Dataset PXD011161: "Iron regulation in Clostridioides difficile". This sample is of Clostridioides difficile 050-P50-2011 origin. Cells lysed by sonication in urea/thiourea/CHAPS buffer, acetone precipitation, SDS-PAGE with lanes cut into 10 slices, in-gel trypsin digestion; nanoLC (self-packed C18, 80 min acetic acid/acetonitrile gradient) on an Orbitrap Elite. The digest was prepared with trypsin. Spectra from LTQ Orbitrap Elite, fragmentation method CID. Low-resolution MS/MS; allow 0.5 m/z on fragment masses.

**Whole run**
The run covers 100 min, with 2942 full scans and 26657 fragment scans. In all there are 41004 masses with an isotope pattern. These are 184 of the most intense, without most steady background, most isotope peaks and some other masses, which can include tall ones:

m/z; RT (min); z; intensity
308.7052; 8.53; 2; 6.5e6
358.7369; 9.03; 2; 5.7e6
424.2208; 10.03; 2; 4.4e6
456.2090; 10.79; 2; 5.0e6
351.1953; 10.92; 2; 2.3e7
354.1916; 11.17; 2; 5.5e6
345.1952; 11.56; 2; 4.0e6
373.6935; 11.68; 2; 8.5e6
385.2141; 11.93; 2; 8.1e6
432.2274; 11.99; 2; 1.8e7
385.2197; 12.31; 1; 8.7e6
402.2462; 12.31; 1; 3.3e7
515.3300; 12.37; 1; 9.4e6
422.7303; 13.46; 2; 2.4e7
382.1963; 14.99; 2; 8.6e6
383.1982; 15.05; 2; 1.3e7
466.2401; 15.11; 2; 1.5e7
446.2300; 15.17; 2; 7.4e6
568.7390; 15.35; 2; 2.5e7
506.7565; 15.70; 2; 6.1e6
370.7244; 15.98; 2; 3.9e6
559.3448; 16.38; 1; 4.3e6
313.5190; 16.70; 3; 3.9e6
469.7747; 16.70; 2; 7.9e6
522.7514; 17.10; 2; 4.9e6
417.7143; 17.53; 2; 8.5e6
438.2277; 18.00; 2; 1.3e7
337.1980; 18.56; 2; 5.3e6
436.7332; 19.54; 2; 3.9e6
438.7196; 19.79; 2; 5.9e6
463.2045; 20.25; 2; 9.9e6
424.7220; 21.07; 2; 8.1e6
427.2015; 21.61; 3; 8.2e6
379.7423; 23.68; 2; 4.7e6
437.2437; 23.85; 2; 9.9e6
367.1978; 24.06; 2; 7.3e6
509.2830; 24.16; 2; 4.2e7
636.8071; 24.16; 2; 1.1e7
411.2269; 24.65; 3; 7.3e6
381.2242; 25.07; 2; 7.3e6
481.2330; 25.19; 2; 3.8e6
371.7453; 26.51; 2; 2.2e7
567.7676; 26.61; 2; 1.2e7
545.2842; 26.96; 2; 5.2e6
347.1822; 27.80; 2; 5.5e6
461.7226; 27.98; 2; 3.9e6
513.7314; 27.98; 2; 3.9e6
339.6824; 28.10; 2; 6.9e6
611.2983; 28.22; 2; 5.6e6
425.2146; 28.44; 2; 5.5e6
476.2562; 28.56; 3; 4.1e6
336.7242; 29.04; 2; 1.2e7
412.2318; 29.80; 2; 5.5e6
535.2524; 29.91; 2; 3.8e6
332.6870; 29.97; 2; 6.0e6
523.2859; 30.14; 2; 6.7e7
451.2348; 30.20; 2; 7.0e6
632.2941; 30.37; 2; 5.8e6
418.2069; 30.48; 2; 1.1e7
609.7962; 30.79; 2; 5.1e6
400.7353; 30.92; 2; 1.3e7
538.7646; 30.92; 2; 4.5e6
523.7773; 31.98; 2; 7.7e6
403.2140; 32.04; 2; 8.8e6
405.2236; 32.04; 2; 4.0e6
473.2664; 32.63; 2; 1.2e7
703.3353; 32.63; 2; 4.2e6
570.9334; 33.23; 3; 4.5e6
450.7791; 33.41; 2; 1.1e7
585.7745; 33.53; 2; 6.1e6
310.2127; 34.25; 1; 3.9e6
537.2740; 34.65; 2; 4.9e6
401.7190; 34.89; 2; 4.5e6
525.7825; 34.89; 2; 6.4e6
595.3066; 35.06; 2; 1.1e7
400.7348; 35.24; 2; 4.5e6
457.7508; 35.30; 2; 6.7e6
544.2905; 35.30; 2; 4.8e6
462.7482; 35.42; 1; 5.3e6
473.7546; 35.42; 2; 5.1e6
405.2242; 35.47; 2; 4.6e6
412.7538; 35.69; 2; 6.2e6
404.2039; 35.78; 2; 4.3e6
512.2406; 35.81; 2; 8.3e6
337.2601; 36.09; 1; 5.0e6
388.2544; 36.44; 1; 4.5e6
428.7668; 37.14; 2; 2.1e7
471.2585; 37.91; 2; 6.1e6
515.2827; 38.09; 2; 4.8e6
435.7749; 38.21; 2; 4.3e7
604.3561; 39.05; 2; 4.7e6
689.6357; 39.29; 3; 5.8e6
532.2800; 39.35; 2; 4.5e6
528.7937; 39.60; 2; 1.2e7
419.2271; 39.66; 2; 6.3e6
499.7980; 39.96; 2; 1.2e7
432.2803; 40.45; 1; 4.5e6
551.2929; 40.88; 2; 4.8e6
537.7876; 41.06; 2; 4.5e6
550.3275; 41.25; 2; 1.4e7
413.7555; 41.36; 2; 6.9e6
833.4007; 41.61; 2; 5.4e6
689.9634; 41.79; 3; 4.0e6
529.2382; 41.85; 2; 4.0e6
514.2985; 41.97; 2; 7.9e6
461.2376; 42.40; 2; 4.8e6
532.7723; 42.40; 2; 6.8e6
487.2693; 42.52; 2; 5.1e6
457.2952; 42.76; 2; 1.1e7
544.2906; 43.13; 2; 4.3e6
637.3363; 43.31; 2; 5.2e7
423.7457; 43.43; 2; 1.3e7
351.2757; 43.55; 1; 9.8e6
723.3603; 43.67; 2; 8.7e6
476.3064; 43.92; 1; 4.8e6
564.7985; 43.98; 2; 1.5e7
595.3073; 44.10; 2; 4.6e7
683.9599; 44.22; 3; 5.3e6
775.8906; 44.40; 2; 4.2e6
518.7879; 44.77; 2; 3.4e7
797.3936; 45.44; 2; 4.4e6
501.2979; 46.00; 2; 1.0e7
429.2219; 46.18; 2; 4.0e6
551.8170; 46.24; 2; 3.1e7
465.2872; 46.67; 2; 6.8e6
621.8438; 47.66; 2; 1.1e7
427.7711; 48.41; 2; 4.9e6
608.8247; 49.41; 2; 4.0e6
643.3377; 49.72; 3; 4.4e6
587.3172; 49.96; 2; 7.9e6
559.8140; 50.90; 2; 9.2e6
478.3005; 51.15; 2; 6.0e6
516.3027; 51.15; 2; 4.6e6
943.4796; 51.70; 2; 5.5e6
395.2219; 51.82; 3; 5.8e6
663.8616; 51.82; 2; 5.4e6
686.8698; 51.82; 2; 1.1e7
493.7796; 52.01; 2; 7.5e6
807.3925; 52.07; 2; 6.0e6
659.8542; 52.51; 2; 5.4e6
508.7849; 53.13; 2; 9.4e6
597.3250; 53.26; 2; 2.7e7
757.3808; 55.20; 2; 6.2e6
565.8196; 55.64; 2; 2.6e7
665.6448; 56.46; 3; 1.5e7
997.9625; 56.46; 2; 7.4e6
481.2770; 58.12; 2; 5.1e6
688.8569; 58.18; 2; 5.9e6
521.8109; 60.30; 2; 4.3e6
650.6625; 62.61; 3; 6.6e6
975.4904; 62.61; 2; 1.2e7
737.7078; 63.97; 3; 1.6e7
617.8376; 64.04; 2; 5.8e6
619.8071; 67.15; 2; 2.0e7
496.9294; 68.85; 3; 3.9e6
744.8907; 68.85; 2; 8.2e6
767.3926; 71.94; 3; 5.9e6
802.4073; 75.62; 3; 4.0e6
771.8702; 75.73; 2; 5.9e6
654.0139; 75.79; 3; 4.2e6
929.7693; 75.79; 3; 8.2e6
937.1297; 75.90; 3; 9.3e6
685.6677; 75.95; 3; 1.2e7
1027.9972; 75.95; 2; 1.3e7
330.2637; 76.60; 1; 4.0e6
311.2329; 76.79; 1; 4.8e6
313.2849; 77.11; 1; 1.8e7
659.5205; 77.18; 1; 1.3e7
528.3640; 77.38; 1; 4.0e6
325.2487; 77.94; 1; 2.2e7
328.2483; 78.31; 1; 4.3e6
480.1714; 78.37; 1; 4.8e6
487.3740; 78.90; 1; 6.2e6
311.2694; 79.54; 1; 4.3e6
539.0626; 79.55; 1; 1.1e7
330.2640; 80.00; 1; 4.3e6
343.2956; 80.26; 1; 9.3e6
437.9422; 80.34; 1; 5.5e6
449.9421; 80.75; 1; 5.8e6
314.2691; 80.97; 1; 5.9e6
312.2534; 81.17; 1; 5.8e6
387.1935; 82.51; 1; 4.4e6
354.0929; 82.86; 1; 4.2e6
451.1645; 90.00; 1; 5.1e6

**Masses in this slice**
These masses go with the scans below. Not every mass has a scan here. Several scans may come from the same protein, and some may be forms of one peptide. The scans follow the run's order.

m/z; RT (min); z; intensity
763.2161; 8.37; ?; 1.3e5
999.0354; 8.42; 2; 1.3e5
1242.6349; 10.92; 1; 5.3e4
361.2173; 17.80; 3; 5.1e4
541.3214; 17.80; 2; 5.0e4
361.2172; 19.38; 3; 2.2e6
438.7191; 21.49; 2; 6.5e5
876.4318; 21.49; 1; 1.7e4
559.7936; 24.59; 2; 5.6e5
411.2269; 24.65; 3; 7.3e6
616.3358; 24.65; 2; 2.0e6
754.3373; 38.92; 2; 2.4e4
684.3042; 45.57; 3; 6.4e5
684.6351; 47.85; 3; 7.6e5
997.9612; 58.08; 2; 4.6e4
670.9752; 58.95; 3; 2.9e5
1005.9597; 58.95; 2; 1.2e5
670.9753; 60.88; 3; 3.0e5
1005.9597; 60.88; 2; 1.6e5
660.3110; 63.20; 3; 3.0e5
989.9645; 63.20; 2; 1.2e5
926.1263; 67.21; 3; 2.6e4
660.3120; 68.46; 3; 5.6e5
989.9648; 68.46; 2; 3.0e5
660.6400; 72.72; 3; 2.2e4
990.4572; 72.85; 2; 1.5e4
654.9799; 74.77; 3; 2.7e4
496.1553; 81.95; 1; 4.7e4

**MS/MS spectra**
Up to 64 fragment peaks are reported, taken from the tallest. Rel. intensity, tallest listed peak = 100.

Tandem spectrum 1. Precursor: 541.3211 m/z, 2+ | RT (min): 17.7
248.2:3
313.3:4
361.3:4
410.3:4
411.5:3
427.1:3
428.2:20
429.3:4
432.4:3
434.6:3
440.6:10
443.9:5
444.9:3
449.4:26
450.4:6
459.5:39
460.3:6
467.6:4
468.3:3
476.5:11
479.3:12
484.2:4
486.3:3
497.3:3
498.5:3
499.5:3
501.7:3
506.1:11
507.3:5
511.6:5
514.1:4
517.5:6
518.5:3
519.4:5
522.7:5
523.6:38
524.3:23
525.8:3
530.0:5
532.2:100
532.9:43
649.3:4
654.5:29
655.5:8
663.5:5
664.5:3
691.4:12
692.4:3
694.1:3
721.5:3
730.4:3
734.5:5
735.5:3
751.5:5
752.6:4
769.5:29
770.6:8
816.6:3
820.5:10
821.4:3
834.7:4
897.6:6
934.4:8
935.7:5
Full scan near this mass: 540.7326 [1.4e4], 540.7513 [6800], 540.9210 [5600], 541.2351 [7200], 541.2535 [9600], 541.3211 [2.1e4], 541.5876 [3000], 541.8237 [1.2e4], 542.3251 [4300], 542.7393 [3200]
Putative peptide: ALKDHGVITK
P(correct): 0.99
Marked peaks: 532.2 [prec-H2O++], 459.5 [b9-H2O++], 769.5 [y7], 654.5 [y6], 449.4 [y8++], 428.2 [b4], 506.1 [y9++], 770.6 [y7 isotope], 655.5 [y6 isotope], 460.3 [y4], 517.5 [y5], 897.6 [y8], 935.7 [b9], 751.5 [y7-H2O], 410.3 [b4-H2O], 361.3 [y3], 429.3 [b4 isotope], 313.3 [b3], 248.2 [y2], 816.6 [b8-H2O], 721.5 [b7]

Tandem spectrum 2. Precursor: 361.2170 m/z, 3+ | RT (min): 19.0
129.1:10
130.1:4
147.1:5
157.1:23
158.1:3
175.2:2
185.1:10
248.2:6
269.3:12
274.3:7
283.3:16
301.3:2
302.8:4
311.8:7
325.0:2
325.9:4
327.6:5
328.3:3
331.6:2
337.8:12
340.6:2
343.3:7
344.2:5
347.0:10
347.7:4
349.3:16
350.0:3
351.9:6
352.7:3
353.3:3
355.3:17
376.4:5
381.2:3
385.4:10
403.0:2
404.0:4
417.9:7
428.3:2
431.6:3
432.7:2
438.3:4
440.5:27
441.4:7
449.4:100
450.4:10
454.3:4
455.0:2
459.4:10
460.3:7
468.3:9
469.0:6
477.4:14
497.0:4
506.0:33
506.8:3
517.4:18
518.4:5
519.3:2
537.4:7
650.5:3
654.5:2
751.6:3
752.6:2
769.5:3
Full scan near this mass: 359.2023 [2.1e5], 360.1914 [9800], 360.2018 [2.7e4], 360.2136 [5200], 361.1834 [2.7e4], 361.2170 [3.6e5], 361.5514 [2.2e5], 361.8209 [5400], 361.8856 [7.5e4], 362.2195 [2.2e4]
The same neutral mass as scan 1, in a different charge state. Shared peaks include scan 1's b4, y2, y5, y6, y7, y8++ and y9++.
Putative peptide: ALKDHGVITK
P(correct): 0.99
Marked peaks: 449.4 [y8++], 506.0 [y9++], 440.5 [y8-H2O++], 157.1 [a2 or b3++], 517.4 [y5], 355.3 [prec-H2O+++], 283.3 [b5++], 337.8 [y9+++], 385.4 [y7++], 459.4 [b9-H2O++], 185.1 [b2], 129.1 [y1-H2O], 468.3 [b9++], 417.9 [b8++], 343.3 [y3-H2O], 248.2 [y2], 147.1 [y1], 518.4 [y5 isotope], 769.5 [y7], 428.3 [b4], 654.5 [y6]

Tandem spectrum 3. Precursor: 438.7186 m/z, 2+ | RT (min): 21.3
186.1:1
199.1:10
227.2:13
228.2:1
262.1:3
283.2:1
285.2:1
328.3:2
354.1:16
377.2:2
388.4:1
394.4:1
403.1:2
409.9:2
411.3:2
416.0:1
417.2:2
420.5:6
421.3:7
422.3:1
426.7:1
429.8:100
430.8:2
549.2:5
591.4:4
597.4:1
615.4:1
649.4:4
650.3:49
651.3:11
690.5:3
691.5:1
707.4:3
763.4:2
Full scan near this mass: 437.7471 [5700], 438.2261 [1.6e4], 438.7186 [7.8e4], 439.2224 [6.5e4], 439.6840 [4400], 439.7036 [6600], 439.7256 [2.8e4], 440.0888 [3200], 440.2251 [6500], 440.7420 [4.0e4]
Putative peptide: ILTGDN[Deamidated]DK
P(correct): 0.98
Marked peaks: 429.8 [prec-H2O++], 650.3 [y6], 227.2 [b2], 651.3 [y6 isotope], 199.1 [a2], 549.2 [y5], 262.1 [y2], 328.3 [b3], 763.4 [y7], 377.2 [y3], 615.4 [b6]

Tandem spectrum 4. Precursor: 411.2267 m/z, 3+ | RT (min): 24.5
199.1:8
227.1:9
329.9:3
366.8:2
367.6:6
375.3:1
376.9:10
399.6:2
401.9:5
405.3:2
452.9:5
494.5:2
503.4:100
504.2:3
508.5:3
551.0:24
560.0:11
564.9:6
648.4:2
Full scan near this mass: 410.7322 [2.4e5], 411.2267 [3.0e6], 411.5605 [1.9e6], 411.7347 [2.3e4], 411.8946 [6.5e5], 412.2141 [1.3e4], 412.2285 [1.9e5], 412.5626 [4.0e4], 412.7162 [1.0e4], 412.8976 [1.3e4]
Putative peptide: ILTGDNDKVTR
P(correct): 0.99
Marked peaks: 503.4 [y4 or y9++], 551.0 [y10-H2O++], 560.0 [y10++], 227.1 [b2], 199.1 [a2], 452.9 [y8++], 405.3 [prec-H2O+++], 375.3 [y3]

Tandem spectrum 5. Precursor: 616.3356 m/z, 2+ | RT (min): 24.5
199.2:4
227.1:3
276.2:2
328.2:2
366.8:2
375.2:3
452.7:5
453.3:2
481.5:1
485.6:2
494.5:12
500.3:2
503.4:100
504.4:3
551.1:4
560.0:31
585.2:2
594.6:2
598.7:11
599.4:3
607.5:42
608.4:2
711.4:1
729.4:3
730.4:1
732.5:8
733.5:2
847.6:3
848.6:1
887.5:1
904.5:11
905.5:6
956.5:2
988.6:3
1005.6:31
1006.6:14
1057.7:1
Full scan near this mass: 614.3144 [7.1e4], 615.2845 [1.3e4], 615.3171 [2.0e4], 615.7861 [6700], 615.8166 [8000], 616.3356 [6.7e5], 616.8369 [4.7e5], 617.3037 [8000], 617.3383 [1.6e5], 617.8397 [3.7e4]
The same neutral mass as scan 4, at another charge and at about the same time. Recurring here: that scan's b2, y3, y8++ and y10++.
Putative peptide: ILTGDNDKVTR
P(correct): 0.99
Marked peaks: 503.4 [y4], 607.5 [prec-H2O++], 1005.6 [y9], 560.0 [y10++], 1006.6 [y9 isotope], 494.5 [y9-H2O++], 904.5 [y8], 732.5 [y6], 905.5 [y8 isotope], 452.7 [y8++], 199.2 [a2], 988.6 [y9-NH3], 729.4 [b7], 504.4 [y4 isotope], 227.1 [b2], 847.6 [y7], 375.2 [y3], 366.8 [y6++], 500.3 [b5], 956.5 [b9], 733.5 [y6 isotope], 276.2 [y2], 1057.7 [b10], 711.4 [b7-H2O], 848.6 [y7 isotope], 730.4 [b7 isotope]

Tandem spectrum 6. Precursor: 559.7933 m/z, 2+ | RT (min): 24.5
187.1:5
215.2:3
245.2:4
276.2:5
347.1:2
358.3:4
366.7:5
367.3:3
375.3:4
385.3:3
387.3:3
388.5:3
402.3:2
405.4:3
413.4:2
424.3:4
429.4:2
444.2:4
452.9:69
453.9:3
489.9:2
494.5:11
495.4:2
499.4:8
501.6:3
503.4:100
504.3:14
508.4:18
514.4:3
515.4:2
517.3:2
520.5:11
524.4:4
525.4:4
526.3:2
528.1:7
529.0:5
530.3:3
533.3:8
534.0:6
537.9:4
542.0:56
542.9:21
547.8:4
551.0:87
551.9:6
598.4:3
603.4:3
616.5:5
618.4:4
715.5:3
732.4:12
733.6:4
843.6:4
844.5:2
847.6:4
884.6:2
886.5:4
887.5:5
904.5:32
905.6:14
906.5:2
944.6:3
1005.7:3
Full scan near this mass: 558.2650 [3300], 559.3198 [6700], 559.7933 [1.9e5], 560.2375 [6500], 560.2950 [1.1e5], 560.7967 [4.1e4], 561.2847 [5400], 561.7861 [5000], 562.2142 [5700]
Against scan 5, the neutral mass is about 113.08 Da lighter. Recurring here: that scan's y2, y3, y4, y6, y7, y8, y8++ and y9. Moved by the same mass: scan 5's b5 to 387.3 (b4 here), b7 to 616.5 (b6 here), b9 to 843.6 (b8 here), b10 to 944.6 (b9 here).
Putative peptide: LTGDNDKVTR
P(correct): 0.99
Marked peaks: 503.4 [y4], 551.0 [prec-H2O++], 452.9 [y8++], 904.5 [y8], 504.3 [y4 isotope], 905.6 [y8 isotope], 732.4 [y6], 494.5 [y9-H2O++], 887.5 [y8-NH3], 276.2 [y2], 616.5 [b6], 187.1 [a2], 733.6 [y6 isotope], 843.6 [b8], 847.6 [y7], 618.4 [y5], 886.5 [y8-H2O], 375.3 [y3], 215.2 [b2], 387.3 [b4], 1005.7 [y9], 598.4 [b6-H2O], 715.5 [y6-NH3], 944.6 [b9], 844.5 [b8 isotope]

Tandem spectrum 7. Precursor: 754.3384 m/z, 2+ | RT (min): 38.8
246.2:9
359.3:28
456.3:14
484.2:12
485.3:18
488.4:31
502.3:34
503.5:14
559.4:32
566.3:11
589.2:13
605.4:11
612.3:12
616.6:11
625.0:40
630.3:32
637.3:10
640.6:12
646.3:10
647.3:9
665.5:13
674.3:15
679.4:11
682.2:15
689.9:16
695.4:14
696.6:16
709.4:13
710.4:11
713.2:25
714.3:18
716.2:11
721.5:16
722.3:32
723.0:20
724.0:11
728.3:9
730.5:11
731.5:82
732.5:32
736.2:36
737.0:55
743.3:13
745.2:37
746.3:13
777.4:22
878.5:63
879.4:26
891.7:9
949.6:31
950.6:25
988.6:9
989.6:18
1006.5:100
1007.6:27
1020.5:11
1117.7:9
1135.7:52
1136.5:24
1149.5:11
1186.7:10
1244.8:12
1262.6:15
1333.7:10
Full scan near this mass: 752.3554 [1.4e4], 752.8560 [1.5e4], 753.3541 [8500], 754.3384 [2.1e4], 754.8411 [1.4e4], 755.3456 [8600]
Putative peptide: GSDLEQM[Oxidation]GDAELAR
P(correct): 0.99
Marked peaks: 1006.5 [y9], 731.5 [y7], 878.5 [y8], 1135.7 [y10], 625.0 [y11++], 745.2 [prec-H2O++], 502.3 [b5], 630.3 [b6], 559.4 [y5], 732.5 [y7 isotope], 488.4 [y4], 359.3 [y3], 1007.6 [y9 isotope], 879.4 [y8 isotope], 1136.5 [y10 isotope], 777.4 [b7], 1262.6 [b12], 612.3 [b6-H2O], 484.2 [b5-H2O], 1149.5 [b11], 1020.5 [b10], 1333.7 [b13], 988.6 [y9-H2O], 246.2 [y2]

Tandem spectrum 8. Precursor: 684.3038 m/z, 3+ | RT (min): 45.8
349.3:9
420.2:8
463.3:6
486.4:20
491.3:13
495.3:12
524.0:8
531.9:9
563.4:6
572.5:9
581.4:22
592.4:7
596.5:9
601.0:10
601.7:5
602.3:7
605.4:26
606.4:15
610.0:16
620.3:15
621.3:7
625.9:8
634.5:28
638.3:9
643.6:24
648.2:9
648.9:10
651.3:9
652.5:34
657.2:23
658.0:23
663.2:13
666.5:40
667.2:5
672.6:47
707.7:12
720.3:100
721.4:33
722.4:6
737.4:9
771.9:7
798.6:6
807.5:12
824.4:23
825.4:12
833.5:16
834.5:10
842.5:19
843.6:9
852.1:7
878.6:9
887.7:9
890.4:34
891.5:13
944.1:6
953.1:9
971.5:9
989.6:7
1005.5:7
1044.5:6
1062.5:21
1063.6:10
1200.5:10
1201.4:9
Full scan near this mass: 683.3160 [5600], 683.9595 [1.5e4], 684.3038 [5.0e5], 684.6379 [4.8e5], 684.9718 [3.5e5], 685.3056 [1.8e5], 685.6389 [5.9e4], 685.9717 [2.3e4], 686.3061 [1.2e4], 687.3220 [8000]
Putative peptide: ENGHTVGFM[Oxidation]GDGINDAAAMK
P(correct): 0.99
Marked peaks: 720.3 [y7], 666.5 [b13++], 890.4 [y9], 721.4 [y7 isotope], 605.4 [y12++], 824.4 [b8-H2O], 581.4 [b11++], 1062.5 [y11], 842.5 [b8], 833.5 [y8], 610.0 [b12++], 620.3 [b6-H2O], 891.5 [y9 isotope], 491.3 [y5], 495.3 [b9++], 707.7 [y14++], 807.5 [y16++ or b16-H2O++], 1200.5 [b12-H2O], 1063.6 [y11 isotope], 601.0 [b12-H2O++], 834.5 [y8 isotope], 843.6 [b8 isotope], 531.9 [y11++], 953.1 [b19++], 572.5 [b11-H2O++], 887.7 [b18++], 878.6 [b18-H2O++], 349.3 [y3], 971.5 [b9-H2O], 1201.4 [b12-H2O isotope], 638.3 [b6], 596.5 [y12-H2O++], 524.0 [b10++], 852.1 [b17++], 1005.5 [y10], 771.9 [b15-H2O++], 989.6 [b9], 1044.5 [y11-H2O], 944.1 [b19-H2O++], 798.6 [y16-H2O++]

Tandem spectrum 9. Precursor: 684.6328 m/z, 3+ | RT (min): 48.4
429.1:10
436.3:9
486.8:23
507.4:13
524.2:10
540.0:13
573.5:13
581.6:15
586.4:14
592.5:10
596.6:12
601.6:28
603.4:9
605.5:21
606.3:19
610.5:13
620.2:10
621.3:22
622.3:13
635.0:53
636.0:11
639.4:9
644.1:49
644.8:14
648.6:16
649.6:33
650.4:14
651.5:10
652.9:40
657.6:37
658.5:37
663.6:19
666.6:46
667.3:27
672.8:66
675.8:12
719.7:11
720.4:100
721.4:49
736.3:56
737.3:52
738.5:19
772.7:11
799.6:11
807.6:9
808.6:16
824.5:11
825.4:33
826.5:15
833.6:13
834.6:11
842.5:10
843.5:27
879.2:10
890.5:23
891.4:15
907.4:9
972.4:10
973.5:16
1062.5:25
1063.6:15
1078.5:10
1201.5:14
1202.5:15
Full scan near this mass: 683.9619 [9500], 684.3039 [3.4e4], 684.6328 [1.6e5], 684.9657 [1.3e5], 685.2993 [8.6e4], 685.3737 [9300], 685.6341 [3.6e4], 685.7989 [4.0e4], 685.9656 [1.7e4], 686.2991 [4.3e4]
Putative peptide: ENGHTVGFMGDGIN[Deamidated]DAAAM[Oxidation]K
P(correct): 0.80
Marked peaks: 825.4 [b8-NH3], 621.3 [b6-NH3], 973.5 [b9], 826.5 [b8-NH3 isotope], 1202.5 [b12], 573.5 [b11++], 507.4 [y5], 824.5 [b8-H2O], 842.5 [b8], 620.2 [b6-H2O], 907.4 [y9], 436.3 [y4]

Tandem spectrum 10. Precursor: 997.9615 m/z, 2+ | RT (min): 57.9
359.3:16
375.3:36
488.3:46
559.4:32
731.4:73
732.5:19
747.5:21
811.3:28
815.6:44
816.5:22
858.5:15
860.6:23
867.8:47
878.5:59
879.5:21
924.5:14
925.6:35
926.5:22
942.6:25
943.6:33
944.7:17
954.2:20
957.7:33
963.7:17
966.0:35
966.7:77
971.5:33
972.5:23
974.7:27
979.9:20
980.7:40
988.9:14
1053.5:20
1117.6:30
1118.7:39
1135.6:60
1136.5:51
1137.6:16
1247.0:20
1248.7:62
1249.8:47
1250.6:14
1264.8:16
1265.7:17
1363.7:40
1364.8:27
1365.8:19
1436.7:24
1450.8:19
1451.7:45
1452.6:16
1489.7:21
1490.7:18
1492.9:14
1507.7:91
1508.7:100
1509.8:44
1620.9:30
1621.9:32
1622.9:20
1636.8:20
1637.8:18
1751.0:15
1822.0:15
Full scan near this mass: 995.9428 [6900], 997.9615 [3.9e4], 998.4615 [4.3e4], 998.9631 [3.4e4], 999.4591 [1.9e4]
Relative to scan 7, the neutral mass is about 487.25 Da heavier. Shared peaks include that scan's y3, y5, y7, y8 and y10. Moved by the same mass: scan 7's b6 to 1117.6 (b10 here), b7 to 1264.8 (b11 here), b11 to 1636.8 (b15 here).
Putative peptide: NM[Oxidation]LLGSDLEQM[Oxidation]GDAELAR
P(correct): 0.99
Marked peaks: 1508.7 [y14 isotope], 1507.7 [y14], 731.4 [y7], 1248.7 [y11], 1135.6 [y10], 878.5 [y8], 1136.5 [y10 isotope], 1249.8 [y11 isotope], 867.8 [y16++], 488.3 [b4 or y4], 1363.7 [y12], 375.3 [b3], 971.5 [b9-H2O], 559.4 [y5], 1621.9 [y15 isotope], 1620.9 [y15], 1117.6 [b10], 811.3 [y15++], 1364.8 [y12 isotope], 1436.7 [b13], 860.6 [b8], 1489.7 [b14-H2O or y14-H2O], 747.5 [b7], 879.5 [y8 isotope], 1636.8 [b15], 732.5 [y7 isotope], 1450.8 [y13], 1637.8 [b15 isotope], 359.3 [y3], 1264.8 [b11], 858.5 [y16-H2O++], 988.9 [prec-H2O++]

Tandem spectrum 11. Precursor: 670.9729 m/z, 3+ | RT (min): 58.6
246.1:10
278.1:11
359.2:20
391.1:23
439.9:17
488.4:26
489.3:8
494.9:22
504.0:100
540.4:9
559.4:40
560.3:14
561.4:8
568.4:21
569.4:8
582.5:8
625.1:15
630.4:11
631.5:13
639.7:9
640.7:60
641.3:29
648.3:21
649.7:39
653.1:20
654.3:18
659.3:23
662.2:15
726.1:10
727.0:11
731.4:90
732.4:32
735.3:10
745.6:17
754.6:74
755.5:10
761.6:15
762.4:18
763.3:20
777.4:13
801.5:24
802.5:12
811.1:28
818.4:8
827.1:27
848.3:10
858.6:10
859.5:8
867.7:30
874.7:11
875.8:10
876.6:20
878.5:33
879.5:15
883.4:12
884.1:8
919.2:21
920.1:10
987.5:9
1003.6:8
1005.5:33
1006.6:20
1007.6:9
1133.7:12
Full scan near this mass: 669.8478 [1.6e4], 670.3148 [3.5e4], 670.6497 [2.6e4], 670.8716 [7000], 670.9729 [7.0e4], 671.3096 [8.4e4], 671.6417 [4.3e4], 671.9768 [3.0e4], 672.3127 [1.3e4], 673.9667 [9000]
Relative to scan 10, this peptide measures about 15.99 Da heavier. Shared peaks include scan 10's y3, y5, y7, y8, y15++ and y16++. Shifted by that mass: that scan's b3 to 391.1, b7 to 763.3, b8 to 876.6, b10 to 1133.7.
Putative peptide: NM[Dioxidation]LLGSDLEQM[Oxidation]GDAELAR
P(correct): 0.85
Marked peaks: 504.0 [y9++], 731.4 [y7], 754.6 [y14++], 640.7 [b11++], 559.4 [y5], 878.5 [y8], 1005.5 [b9], 732.4 [y7 isotope], 867.7 [y16++], 811.1 [y15++], 827.1 [b15++], 488.4 [y4], 391.1 [b3], 648.3 [b6], 568.4 [y10++], 919.2 [b17++], 763.3 [b7], 359.2 [y3], 876.6 [b8], 762.4 [b14++], 439.9 [y8++], 625.1 [y11++], 879.5 [y8 isotope], 560.3 [y5 isotope], 883.4 [b16++], 1133.7 [b10], 727.0 [b13++], 630.4 [b6-H2O], 278.1 [b2], 726.1 [y13++], 246.1 [y2], 489.3 [y4 isotope]

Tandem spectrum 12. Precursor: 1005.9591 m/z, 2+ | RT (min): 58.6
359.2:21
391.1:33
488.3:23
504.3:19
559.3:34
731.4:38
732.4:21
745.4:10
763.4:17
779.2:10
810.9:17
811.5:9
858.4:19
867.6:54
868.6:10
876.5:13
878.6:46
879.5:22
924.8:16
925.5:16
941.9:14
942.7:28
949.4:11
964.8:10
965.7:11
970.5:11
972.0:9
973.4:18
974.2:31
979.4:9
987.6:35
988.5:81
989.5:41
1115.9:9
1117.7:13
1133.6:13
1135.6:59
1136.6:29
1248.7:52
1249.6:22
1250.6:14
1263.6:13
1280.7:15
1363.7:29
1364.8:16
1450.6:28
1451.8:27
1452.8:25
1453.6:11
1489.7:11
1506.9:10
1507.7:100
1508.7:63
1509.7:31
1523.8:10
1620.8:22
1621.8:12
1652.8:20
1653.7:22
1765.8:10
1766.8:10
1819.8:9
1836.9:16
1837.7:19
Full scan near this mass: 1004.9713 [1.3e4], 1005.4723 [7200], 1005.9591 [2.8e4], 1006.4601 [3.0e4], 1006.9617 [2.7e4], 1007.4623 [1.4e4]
Same neutral mass as scan 11, at another charge and at about the same time. Recurring here: that scan's b10, y3, y4, y5, y7, y8, y15++ and y16++.
Putative peptide: NM[Dioxidation]LLGSDLEQM[Oxidation]GDAELAR
P(correct): 0.85
Marked peaks: 1507.7 [y14], 988.5 [b9-NH3 or y9-H2O], 1508.7 [y14 isotope], 1135.6 [y10], 867.6 [y16++], 1248.7 [y11], 878.6 [y8], 731.4 [y7], 987.6 [b9-H2O], 559.3 [y5], 391.1 [b3], 1136.6 [y10 isotope], 1363.7 [y12], 1450.6 [y13], 1451.8 [y13 isotope], 488.3 [y4], 1620.8 [y15], 1249.6 [y11 isotope], 1653.7 [b15 isotope], 879.5 [y8 isotope], 732.4 [y7 isotope], 359.2 [y3], 1652.8 [b15], 1837.7 [b17 isotope], 504.3 [b4], 858.4 [b8-H2O], 763.4 [b7], 810.9 [y15++], 1836.9 [b17], 1364.8 [y12 isotope], 1280.7 [b11], 876.5 [b8], 1133.6 [b10], 1263.6 [b11-NH3], 1621.8 [y15 isotope], 1489.7 [y14-H2O], 1523.8 [b14], 1765.8 [b16], 745.4 [b7-H2O], 1766.8 [b16 isotope], 1819.8 [b17-NH3]

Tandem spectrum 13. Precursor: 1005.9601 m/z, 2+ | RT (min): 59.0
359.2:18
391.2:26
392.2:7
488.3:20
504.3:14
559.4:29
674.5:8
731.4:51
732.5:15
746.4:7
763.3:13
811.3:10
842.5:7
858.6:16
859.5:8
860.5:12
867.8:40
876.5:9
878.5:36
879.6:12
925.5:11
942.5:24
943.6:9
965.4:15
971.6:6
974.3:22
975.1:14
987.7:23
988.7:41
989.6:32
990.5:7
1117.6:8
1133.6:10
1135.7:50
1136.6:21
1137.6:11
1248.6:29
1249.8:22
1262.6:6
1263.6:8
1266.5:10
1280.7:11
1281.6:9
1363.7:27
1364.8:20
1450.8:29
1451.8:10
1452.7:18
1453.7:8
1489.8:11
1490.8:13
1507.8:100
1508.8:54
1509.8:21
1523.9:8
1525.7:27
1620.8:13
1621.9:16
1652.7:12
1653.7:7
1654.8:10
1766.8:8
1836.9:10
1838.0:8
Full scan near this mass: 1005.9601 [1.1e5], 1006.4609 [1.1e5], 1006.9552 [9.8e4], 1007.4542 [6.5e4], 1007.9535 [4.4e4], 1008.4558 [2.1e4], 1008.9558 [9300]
Same precursor as scan 12 and at about the same time. Shared peaks include scan 12's y10, y11, y12, y13, y14, y15, y15++ and y16++.
Putative peptide: NM[Dioxidation]LLGSDLEQM[Oxidation]GDAELAR
P(correct): 0.85
Marked peaks: 1507.8 [y14], 1508.8 [y14 isotope], 731.4 [y7], 1135.7 [y10], 867.8 [y16++], 878.5 [y8], 1450.8 [y13], 559.4 [y5], 1248.6 [y11], 1363.7 [y12], 391.2 [b3], 1249.8 [y11 isotope], 1136.6 [y10 isotope], 488.3 [y4], 1364.8 [y12 isotope], 359.2 [y3], 1452.7 [b13], 858.6 [b8-H2O or y16-H2O++], 732.5 [y7 isotope], 504.3 [b4], 763.3 [b7], 1620.8 [y15], 1490.8 [y14-NH3], 860.5 [y8-H2O], 1652.7 [b15], 879.6 [y8 isotope], 1489.8 [y14-H2O], 1280.7 [b11], 1451.8 [y13 isotope], 1133.6 [b10], 811.3 [y15++], 1836.9 [b17], 876.5 [b8], 1281.6 [b11 isotope], 1453.7 [b13 isotope], 674.5 [y6], 1263.6 [b11-NH3], 1838.0 [b17 isotope], 1117.6 [y10-H2O], 746.4 [b7-NH3], 1653.7 [b15 isotope], 392.2 [b3 isotope], 1262.6 [b11-H2O]

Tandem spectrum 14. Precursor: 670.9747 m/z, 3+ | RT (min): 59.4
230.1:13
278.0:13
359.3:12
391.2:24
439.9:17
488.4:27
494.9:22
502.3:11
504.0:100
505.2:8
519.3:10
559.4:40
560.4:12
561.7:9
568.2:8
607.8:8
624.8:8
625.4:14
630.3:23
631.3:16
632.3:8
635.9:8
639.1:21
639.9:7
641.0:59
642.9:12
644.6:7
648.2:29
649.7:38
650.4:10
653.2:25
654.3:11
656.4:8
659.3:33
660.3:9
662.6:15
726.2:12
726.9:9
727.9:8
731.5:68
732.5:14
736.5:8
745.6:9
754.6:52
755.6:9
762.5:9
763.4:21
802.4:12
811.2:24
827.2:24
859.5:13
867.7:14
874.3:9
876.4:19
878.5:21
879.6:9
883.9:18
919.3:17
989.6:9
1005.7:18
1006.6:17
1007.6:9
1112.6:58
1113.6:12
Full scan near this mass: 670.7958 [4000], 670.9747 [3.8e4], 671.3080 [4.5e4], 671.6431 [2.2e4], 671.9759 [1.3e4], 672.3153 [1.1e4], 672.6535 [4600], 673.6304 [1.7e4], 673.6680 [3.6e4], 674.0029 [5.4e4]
Same neutral mass as scan 12, in a different charge state. Recurring here: that scan's b8, y3, y4, y5, y7, y8, y15++ and y16++.
Putative peptide: NM[Dioxidation]LLGSDLEQM[Oxidation]GDAELAR
P(correct): 0.85
Marked peaks: 504.0 [y9++], 731.5 [y7], 641.0 [b11++], 754.6 [y14++], 559.4 [y5], 488.4 [y4], 811.2 [y15++], 827.2 [b15++], 391.2 [b3], 630.3 [b6-H2O], 763.4 [b7], 878.5 [y8], 876.4 [b8], 439.9 [y8++], 919.3 [b17++], 867.7 [y16++], 732.5 [y7 isotope], 859.5 [b8-NH3], 359.3 [y3], 560.4 [y5 isotope], 726.9 [b13++], 762.5 [b14++], 879.6 [y8 isotope], 568.2 [y10++], 656.4 [y6-H2O], 624.8 [y11++]

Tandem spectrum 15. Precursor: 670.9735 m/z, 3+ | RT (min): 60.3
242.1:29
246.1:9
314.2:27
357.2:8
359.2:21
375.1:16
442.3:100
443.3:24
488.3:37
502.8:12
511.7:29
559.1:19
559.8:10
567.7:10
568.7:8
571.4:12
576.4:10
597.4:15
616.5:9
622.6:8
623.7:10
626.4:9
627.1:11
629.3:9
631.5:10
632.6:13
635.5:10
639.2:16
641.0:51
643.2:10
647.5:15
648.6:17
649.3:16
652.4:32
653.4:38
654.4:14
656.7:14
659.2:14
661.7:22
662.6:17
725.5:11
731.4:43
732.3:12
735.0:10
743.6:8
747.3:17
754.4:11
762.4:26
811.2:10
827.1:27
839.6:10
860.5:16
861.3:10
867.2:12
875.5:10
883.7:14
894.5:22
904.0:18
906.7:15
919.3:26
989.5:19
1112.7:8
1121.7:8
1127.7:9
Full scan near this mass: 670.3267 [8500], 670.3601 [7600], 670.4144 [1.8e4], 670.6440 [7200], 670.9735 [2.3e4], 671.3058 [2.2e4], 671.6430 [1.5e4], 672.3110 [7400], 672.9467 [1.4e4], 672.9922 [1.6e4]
The same precursor as scan 11, but 2 min later. A modification may sit on another residue here, which would move the fragments between the two sites. Shared peaks include that scan's b11++, b15++, b16++, y2, y3 and y7.
Putative peptide: NM[Oxidation]LLGSDLEQM[Dioxidation]GDAELAR
P(correct): 0.90
Marked peaks: 641.0 [b11++], 731.4 [y7], 488.3 [y4 or b4], 511.7 [y9++], 827.1 [b15++], 762.4 [y14++ or b14++], 894.5 [y8], 359.2 [y3], 989.5 [b9], 747.3 [b7], 860.5 [b8], 375.1 [b3], 883.7 [b16++], 732.3 [y7 isotope], 576.4 [y10++], 875.5 [y16++], 246.1 [y2], 357.2 [b3-H2O]

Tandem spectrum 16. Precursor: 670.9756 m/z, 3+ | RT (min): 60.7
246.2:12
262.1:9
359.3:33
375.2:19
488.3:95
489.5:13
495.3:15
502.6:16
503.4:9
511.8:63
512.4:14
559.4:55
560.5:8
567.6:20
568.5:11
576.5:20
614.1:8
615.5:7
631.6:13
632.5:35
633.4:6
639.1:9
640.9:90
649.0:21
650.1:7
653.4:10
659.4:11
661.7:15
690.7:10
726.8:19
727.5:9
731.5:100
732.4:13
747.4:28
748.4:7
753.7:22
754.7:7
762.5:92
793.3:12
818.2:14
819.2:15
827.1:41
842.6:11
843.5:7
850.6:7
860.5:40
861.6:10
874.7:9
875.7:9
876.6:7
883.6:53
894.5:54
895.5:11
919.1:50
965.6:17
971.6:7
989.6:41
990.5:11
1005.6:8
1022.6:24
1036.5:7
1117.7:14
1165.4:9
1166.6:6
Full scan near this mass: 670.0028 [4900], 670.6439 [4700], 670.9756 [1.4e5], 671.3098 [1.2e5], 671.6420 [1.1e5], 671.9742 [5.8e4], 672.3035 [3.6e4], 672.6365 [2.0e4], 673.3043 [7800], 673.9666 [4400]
The same neutral mass as scan 13, in a different charge state, but 2 min later. A modification may sit on another residue here, which would move the fragments between the two sites. The peaks in common include that scan's y3, y5 and y7.
Putative peptide: NM[Oxidation]LLGSDLEQM[Dioxidation]GDAELAR
P(correct): 0.90
Marked peaks: 731.5 [y7], 488.3 [y4 or b4], 762.5 [b14++ or y14++], 640.9 [b11++], 511.8 [y9++], 559.4 [y5], 894.5 [y8], 883.6 [b16++], 919.1 [b17++], 827.1 [b15++], 989.6 [b9], 860.5 [b8], 359.3 [y3], 747.4 [b7], 1022.6 [y9], 576.5 [y10++], 726.8 [b13++], 375.2 [b3], 495.3 [b9++], 819.2 [y15++], 1117.7 [b10], 732.4 [y7 isotope], 246.2 [y2], 990.5 [b9 isotope], 842.6 [b8-H2O], 895.5 [y8 isotope], 690.7 [y12++], 861.6 [b8 isotope], 874.7 [b16-H2O++], 262.1 [b2], 560.5 [y5 isotope], 1005.6 [y9-NH3], 971.6 [b9-H2O], 748.4 [b7 isotope]

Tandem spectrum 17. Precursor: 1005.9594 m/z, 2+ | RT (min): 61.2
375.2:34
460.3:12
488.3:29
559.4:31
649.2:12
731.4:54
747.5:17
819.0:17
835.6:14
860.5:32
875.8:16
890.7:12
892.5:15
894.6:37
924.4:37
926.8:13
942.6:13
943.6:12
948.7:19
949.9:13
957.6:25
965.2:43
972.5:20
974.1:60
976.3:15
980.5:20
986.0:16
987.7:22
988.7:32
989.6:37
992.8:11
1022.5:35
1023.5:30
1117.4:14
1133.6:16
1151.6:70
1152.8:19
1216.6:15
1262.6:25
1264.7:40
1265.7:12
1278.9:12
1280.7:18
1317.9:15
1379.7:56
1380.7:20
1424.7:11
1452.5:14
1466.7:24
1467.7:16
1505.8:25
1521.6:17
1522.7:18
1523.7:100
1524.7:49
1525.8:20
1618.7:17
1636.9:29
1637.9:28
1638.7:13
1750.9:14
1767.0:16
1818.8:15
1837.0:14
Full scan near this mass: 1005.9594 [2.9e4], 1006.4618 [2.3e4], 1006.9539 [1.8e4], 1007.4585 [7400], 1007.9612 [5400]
The same precursor as scan 12, but 3 min later. A modification may sit on another residue here, which would move the fragments between the two sites. Recurring here: that scan's b11, b17, y5 and y7.
Putative peptide: NM[Oxidation]LLGSDLEQM[Dioxidation]GDAELAR
P(correct): 0.90
Marked peaks: 1523.7 [y14], 1151.6 [y10], 1379.7 [y12], 731.4 [y7], 1524.7 [y14 isotope], 1264.7 [y11], 894.6 [y8], 989.6 [b9], 1022.5 [y9], 375.2 [b3], 860.5 [b8], 559.4 [y5], 488.3 [b4 or y4], 1636.9 [y15], 1637.9 [y15 isotope], 1262.6 [b11-H2O], 1505.8 [y14-H2O or b14-H2O], 1466.7 [y13], 972.5 [b9-NH3], 1380.7 [y12 isotope], 1152.8 [y10 isotope], 1280.7 [b11], 819.0 [y15++], 747.5 [b7], 1467.7 [y13 isotope], 1133.6 [y10-H2O], 875.8 [y16++], 1818.8 [b17-H2O], 1837.0 [b17], 1452.5 [b13], 1265.7 [y11 isotope], 460.3 [a4]

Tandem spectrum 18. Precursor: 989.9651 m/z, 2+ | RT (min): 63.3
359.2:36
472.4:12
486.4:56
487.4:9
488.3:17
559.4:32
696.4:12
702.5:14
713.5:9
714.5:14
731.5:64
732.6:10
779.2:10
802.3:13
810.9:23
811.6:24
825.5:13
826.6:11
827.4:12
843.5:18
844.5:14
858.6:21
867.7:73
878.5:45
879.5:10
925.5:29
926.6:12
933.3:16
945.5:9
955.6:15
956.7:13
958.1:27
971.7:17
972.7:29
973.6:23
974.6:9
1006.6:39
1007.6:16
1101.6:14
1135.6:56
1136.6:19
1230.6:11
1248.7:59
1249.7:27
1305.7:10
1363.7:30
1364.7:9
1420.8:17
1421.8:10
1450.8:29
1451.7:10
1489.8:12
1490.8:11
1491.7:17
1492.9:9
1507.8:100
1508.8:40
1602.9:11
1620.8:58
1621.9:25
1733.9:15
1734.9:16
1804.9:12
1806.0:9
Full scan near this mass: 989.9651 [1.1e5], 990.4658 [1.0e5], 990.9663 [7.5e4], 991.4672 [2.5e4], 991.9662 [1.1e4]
Against scan 10, this peptide measures about 15.99 Da lighter. Recurring here: that scan's y10, y11, y12, y13, y14, y15, y15++ and y16++. Shifted by that mass: that scan's b3 to 359.2, b8 to 844.5, b10 to 1101.6, b13 to 1420.8.
Putative peptide: NMLLGSDLEQM[Oxidation]GDAELAR
P(correct): 0.99
Marked peaks: 1507.8 [y14], 867.7 [y16++], 731.5 [y7 or b7], 1248.7 [y11], 1620.8 [y15], 1135.6 [y10], 878.5 [y8], 1508.8 [y14 isotope], 1006.6 [y9], 359.2 [b3], 559.4 [y5], 1363.7 [y12], 1450.8 [y13], 1249.7 [y11 isotope], 1621.9 [y15 isotope], 973.6 [b9], 810.9 [y15++], 1136.6 [y10 isotope], 1420.8 [b13], 488.3 [y4], 1491.7 [b14], 933.3 [y17++], 1007.6 [y9 isotope], 955.6 [b9-H2O], 1733.9 [y16 or b16], 714.5 [y7-NH3 or b7-NH3], 1101.6 [b10], 844.5 [b8], 472.4 [b4], 827.4 [b8-NH3], 1804.9 [b17], 1230.6 [b11-H2O or y11-H2O], 879.5 [y8 isotope], 1305.7 [b12], 1451.7 [y13 isotope], 1421.8 [b13 isotope], 945.5 [a9], 1806.0 [b17 isotope], 1492.9 [b14 isotope], 713.5 [y7-H2O or b7-H2O], 974.6 [b9 isotope], 1364.7 [y12 isotope]

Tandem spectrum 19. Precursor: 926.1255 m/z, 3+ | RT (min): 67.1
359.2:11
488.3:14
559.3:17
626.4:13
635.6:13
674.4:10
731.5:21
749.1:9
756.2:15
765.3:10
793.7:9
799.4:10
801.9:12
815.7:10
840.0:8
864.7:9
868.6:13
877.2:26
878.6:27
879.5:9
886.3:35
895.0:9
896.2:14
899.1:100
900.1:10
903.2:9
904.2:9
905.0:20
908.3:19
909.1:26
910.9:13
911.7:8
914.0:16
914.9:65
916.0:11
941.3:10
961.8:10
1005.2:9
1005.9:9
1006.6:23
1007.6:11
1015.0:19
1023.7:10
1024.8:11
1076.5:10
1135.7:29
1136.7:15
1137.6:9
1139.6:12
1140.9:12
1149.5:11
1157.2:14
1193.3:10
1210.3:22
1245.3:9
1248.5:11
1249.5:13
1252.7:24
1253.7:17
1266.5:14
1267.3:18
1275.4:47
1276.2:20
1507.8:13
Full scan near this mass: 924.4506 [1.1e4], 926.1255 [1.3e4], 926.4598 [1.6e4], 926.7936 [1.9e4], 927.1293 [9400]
Relative to scan 10, this peptide measures about 781.45 Da heavier. The peaks in common include scan 10's y3, y5, y7, y8, y10, y11 and y14.
Putative peptide: QVGLEVRNM[Oxidation]LLGSDLEQM[Oxidation]GDAELAR
P(correct): 0.99
Marked peaks: 1275.4 [y23++], 886.3 [b16++], 1135.7 [y10], 878.6 [y8], 877.2 [b16-H2O++], 1252.7 [b11-NH3], 1006.6 [y9], 731.5 [y7], 559.3 [y5], 1253.7 [b11-NH3 isotope], 1136.7 [y10 isotope], 756.2 [b14-H2O++], 488.3 [y4], 1507.8 [y14], 626.4 [b6], 635.6 [b11++], 1139.6 [b10-NH3], 1248.5 [y11], 359.2 [y3], 1007.6 [y9 isotope], 674.4 [y6], 765.3 [b14++], 1076.5 [y19++], 941.3 [y17++ or b17-H2O++], 1023.7 [b18++], 879.5 [y8 isotope]

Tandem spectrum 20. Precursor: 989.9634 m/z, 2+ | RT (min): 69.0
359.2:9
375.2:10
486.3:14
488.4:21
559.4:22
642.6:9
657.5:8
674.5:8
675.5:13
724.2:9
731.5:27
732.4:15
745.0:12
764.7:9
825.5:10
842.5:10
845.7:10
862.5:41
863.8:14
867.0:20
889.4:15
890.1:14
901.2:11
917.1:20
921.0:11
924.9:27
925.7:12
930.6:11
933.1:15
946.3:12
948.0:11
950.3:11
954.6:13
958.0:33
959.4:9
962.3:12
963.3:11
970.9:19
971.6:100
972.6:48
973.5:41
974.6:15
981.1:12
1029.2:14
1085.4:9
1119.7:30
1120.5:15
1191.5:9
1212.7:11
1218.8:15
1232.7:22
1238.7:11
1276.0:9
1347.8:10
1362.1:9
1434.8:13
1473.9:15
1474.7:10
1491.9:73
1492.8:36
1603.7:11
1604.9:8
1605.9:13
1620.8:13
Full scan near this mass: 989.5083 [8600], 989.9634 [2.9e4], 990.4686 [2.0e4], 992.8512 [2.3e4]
Relative to scan 10, the neutral mass is about 16.00 Da lighter. The peaks in common include scan 10's b3, y5 and y7. Moved by the same mass: scan 10's b15 to 1620.8, y8 to 862.5, y10 to 1119.7, y11 to 1232.7, y12 to 1347.8.
Putative peptide: NM[Oxidation]LLGSDLEQMGDAELAR
P(correct): 0.99
Marked peaks: 971.6 [b9-H2O], 1491.9 [y14], 972.6 [b9-H2O isotope], 862.5 [y8], 1492.8 [y14 isotope], 1119.7 [y10], 731.5 [y7], 1232.7 [y11], 559.4 [y5], 488.4 [b4 or y4], 732.4 [y7 isotope], 933.1 [y17++], 1434.8 [y13], 1620.8 [b15], 981.1 [prec-H2O++], 1347.8 [y12], 842.5 [b8-H2O], 375.2 [b3], 657.5 [y6-NH3], 674.5 [y6], 1604.9 [y15]

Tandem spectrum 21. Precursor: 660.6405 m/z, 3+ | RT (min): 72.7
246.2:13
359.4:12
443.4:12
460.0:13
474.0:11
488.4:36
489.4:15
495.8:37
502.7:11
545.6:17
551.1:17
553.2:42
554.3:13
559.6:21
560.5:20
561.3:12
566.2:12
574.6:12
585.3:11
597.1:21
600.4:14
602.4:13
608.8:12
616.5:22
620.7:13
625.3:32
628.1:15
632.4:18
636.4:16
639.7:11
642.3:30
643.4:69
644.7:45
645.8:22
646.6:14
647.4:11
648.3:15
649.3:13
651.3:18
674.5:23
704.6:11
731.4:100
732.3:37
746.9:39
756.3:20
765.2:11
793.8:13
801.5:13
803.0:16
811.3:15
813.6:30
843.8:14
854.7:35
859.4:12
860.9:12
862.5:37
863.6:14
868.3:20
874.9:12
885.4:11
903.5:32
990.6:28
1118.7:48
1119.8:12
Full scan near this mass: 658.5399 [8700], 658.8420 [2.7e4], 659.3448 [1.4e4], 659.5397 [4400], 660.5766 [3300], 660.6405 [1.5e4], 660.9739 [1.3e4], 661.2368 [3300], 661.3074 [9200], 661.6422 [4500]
Against scan 11, this peptide measures about 31.00 Da lighter. Shared peaks include that scan's y2, y3, y4 and y7. Shifted by that mass, divided by the ion's charge: that scan's b11++ to 625.3, b16++ to 868.3, b17++ to 903.5.
Putative peptide: N[Deamidated]M[Oxidation]LLGSDLEQMGDAELAR
P(correct): 0.98
Marked peaks: 731.4 [y7], 1118.7 [b10], 495.8 [y9++ or b9++], 862.5 [y8], 732.3 [y7 isotope], 488.4 [y4], 625.3 [b11++], 903.5 [b17++], 990.6 [y9 or b9], 674.5 [y12++ or y6], 868.3 [b16++], 803.0 [y15++], 863.6 [y8 isotope], 246.2 [y2], 1119.8 [b10 isotope], 359.4 [y3]

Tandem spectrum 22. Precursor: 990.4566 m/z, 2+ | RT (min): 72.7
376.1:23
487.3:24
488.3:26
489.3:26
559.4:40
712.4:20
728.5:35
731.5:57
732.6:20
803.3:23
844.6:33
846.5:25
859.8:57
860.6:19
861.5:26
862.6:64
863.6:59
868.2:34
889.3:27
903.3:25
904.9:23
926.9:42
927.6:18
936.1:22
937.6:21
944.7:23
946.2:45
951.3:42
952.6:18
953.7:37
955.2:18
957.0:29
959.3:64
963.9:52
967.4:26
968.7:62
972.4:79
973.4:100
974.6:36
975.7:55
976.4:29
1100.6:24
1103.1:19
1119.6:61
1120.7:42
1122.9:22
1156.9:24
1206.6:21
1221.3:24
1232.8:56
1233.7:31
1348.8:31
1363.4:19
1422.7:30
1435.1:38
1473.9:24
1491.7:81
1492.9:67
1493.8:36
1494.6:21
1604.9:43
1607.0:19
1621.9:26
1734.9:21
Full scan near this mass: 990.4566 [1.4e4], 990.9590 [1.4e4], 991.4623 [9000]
The same neutral mass as scan 21, in a different charge state and at about the same time. Shared peaks include that scan's y4, y7, y8 and y15++.
Putative peptide: N[Deamidated]M[Oxidation]LLGSDLEQMGDAELAR
P(correct): 0.85
Not ruled out: NM[Oxidation]LLGSDLEQ[Deamidated]MGDAELAR (confidence 0.05)
Positional isomers that this scan does not fully resolve.
Marked peaks (top candidate): 1491.7 [y14], 1492.9 [y14 isotope], 862.6 [y8], 1119.6 [y10], 731.5 [y7], 859.8 [y16++], 1232.8 [y11], 1604.9 [y15], 1120.7 [y10 isotope], 559.4 [y5], 1233.7 [y11 isotope], 861.5 [b8], 1621.9 [b15], 489.3 [b4], 488.3 [y4], 1473.9 [y14-H2O], 1100.6 [b10-H2O], 803.3 [y15++], 376.1 [b3], 1734.9 [b16], 732.6 [y7 isotope]

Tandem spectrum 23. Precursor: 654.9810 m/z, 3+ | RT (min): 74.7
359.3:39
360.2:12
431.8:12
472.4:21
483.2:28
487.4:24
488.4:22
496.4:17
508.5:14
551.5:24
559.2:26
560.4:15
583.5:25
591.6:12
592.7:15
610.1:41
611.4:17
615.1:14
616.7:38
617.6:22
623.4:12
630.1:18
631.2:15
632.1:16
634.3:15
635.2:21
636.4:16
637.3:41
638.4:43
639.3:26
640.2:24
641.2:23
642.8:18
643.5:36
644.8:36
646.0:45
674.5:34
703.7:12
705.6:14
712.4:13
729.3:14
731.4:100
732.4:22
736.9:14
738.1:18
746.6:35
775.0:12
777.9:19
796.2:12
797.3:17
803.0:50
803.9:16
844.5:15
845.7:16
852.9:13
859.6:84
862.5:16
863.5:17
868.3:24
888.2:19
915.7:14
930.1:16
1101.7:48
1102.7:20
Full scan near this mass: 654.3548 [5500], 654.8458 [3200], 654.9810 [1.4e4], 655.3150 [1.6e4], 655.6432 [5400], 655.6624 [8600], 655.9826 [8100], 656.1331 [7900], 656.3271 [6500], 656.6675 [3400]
Compared with scan 18, the neutral mass is about 15.99 Da lighter. Recurring here: scan 18's b4, b8, b10 and y4. Moved by the same mass: that scan's y8 to 862.5.
Putative peptide: NMLLGSDLEQMGDAELAR
P(correct): 0.99
Marked peaks: 731.4 [y7 or b7], 859.6 [y16++ or b16++], 803.0 [b15++ or y15++], 1101.7 [b10], 359.3 [y3 or b3], 616.7 [y11++ or b11++], 746.6 [y14++], 674.5 [y6], 551.5 [b10++ or y10-H2O++], 488.4 [y4], 472.4 [b4], 1102.7 [b10 isotope], 862.5 [y8], 844.5 [b8], 560.4 [y10++], 431.8 [y8++]

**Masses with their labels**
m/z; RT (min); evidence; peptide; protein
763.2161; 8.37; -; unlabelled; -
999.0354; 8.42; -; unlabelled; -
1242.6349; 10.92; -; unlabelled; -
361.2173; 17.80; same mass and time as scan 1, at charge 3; ALKDHGVITK; mgtA
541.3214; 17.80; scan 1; ALKDHGVITK; mgtA
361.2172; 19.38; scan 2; ALKDHGVITK; mgtA
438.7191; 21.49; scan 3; ILTGDN[Deamidated]DK; mgtA
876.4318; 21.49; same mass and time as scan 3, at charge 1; ILTGDN[Deamidated]DK; mgtA
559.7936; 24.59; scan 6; LTGDNDKVTR; mgtA
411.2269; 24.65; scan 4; ILTGDNDKVTR; mgtA
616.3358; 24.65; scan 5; ILTGDNDKVTR; mgtA
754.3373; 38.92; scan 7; GSDLEQM[Oxidation]GDAELAR; mgtA
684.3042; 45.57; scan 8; ENGHTVGFM[Oxidation]GDGINDAAAMK; mgtA
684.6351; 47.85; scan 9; ENGHTVGFMGDGIN[Deamidated]DAAAM[Oxidation]K (uncertain); mgtA, if the peptide is right
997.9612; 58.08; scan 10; NM[Oxidation]LLGSDLEQM[Oxidation]GDAELAR; mgtA
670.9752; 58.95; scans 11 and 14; NM[Dioxidation]LLGSDLEQM[Oxidation]GDAELAR; mgtA
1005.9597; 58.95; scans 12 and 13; NM[Dioxidation]LLGSDLEQM[Oxidation]GDAELAR; mgtA
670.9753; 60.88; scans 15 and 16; NM[Oxidation]LLGSDLEQM[Dioxidation]GDAELAR; mgtA
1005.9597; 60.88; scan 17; NM[Oxidation]LLGSDLEQM[Dioxidation]GDAELAR; mgtA
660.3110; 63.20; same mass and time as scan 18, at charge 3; NMLLGSDLEQM[Oxidation]GDAELAR; mgtA
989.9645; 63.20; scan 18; NMLLGSDLEQM[Oxidation]GDAELAR; mgtA
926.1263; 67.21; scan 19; QVGLEVRNM[Oxidation]LLGSDLEQM[Oxidation]GDAELAR; mgtA
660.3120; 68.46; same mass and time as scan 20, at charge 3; NM[Oxidation]LLGSDLEQMGDAELAR; mgtA
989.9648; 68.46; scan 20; NM[Oxidation]LLGSDLEQMGDAELAR; mgtA
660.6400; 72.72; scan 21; N[Deamidated]M[Oxidation]LLGSDLEQMGDAELAR; mgtA
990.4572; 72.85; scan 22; N[Deamidated]M[Oxidation]LLGSDLEQMGDAELAR (site uncertain); mgtA
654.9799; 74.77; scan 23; NMLLGSDLEQMGDAELAR; mgtA
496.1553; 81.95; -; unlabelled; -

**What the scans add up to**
- Scans 1, 2, 3, 4, 5, 6, 7, 8, 10, 11, 12, 13, 14, 15, 16, 17, 18, 19, 20, 21, 22 and 23: 8 peptides of Magnesium-transporting ATPase, P-type 1 (mgtA, Q180M0). These scans cover residues 556-576, 581-605 and 630-649 of its 921 residues. Scan 9 may belong here too.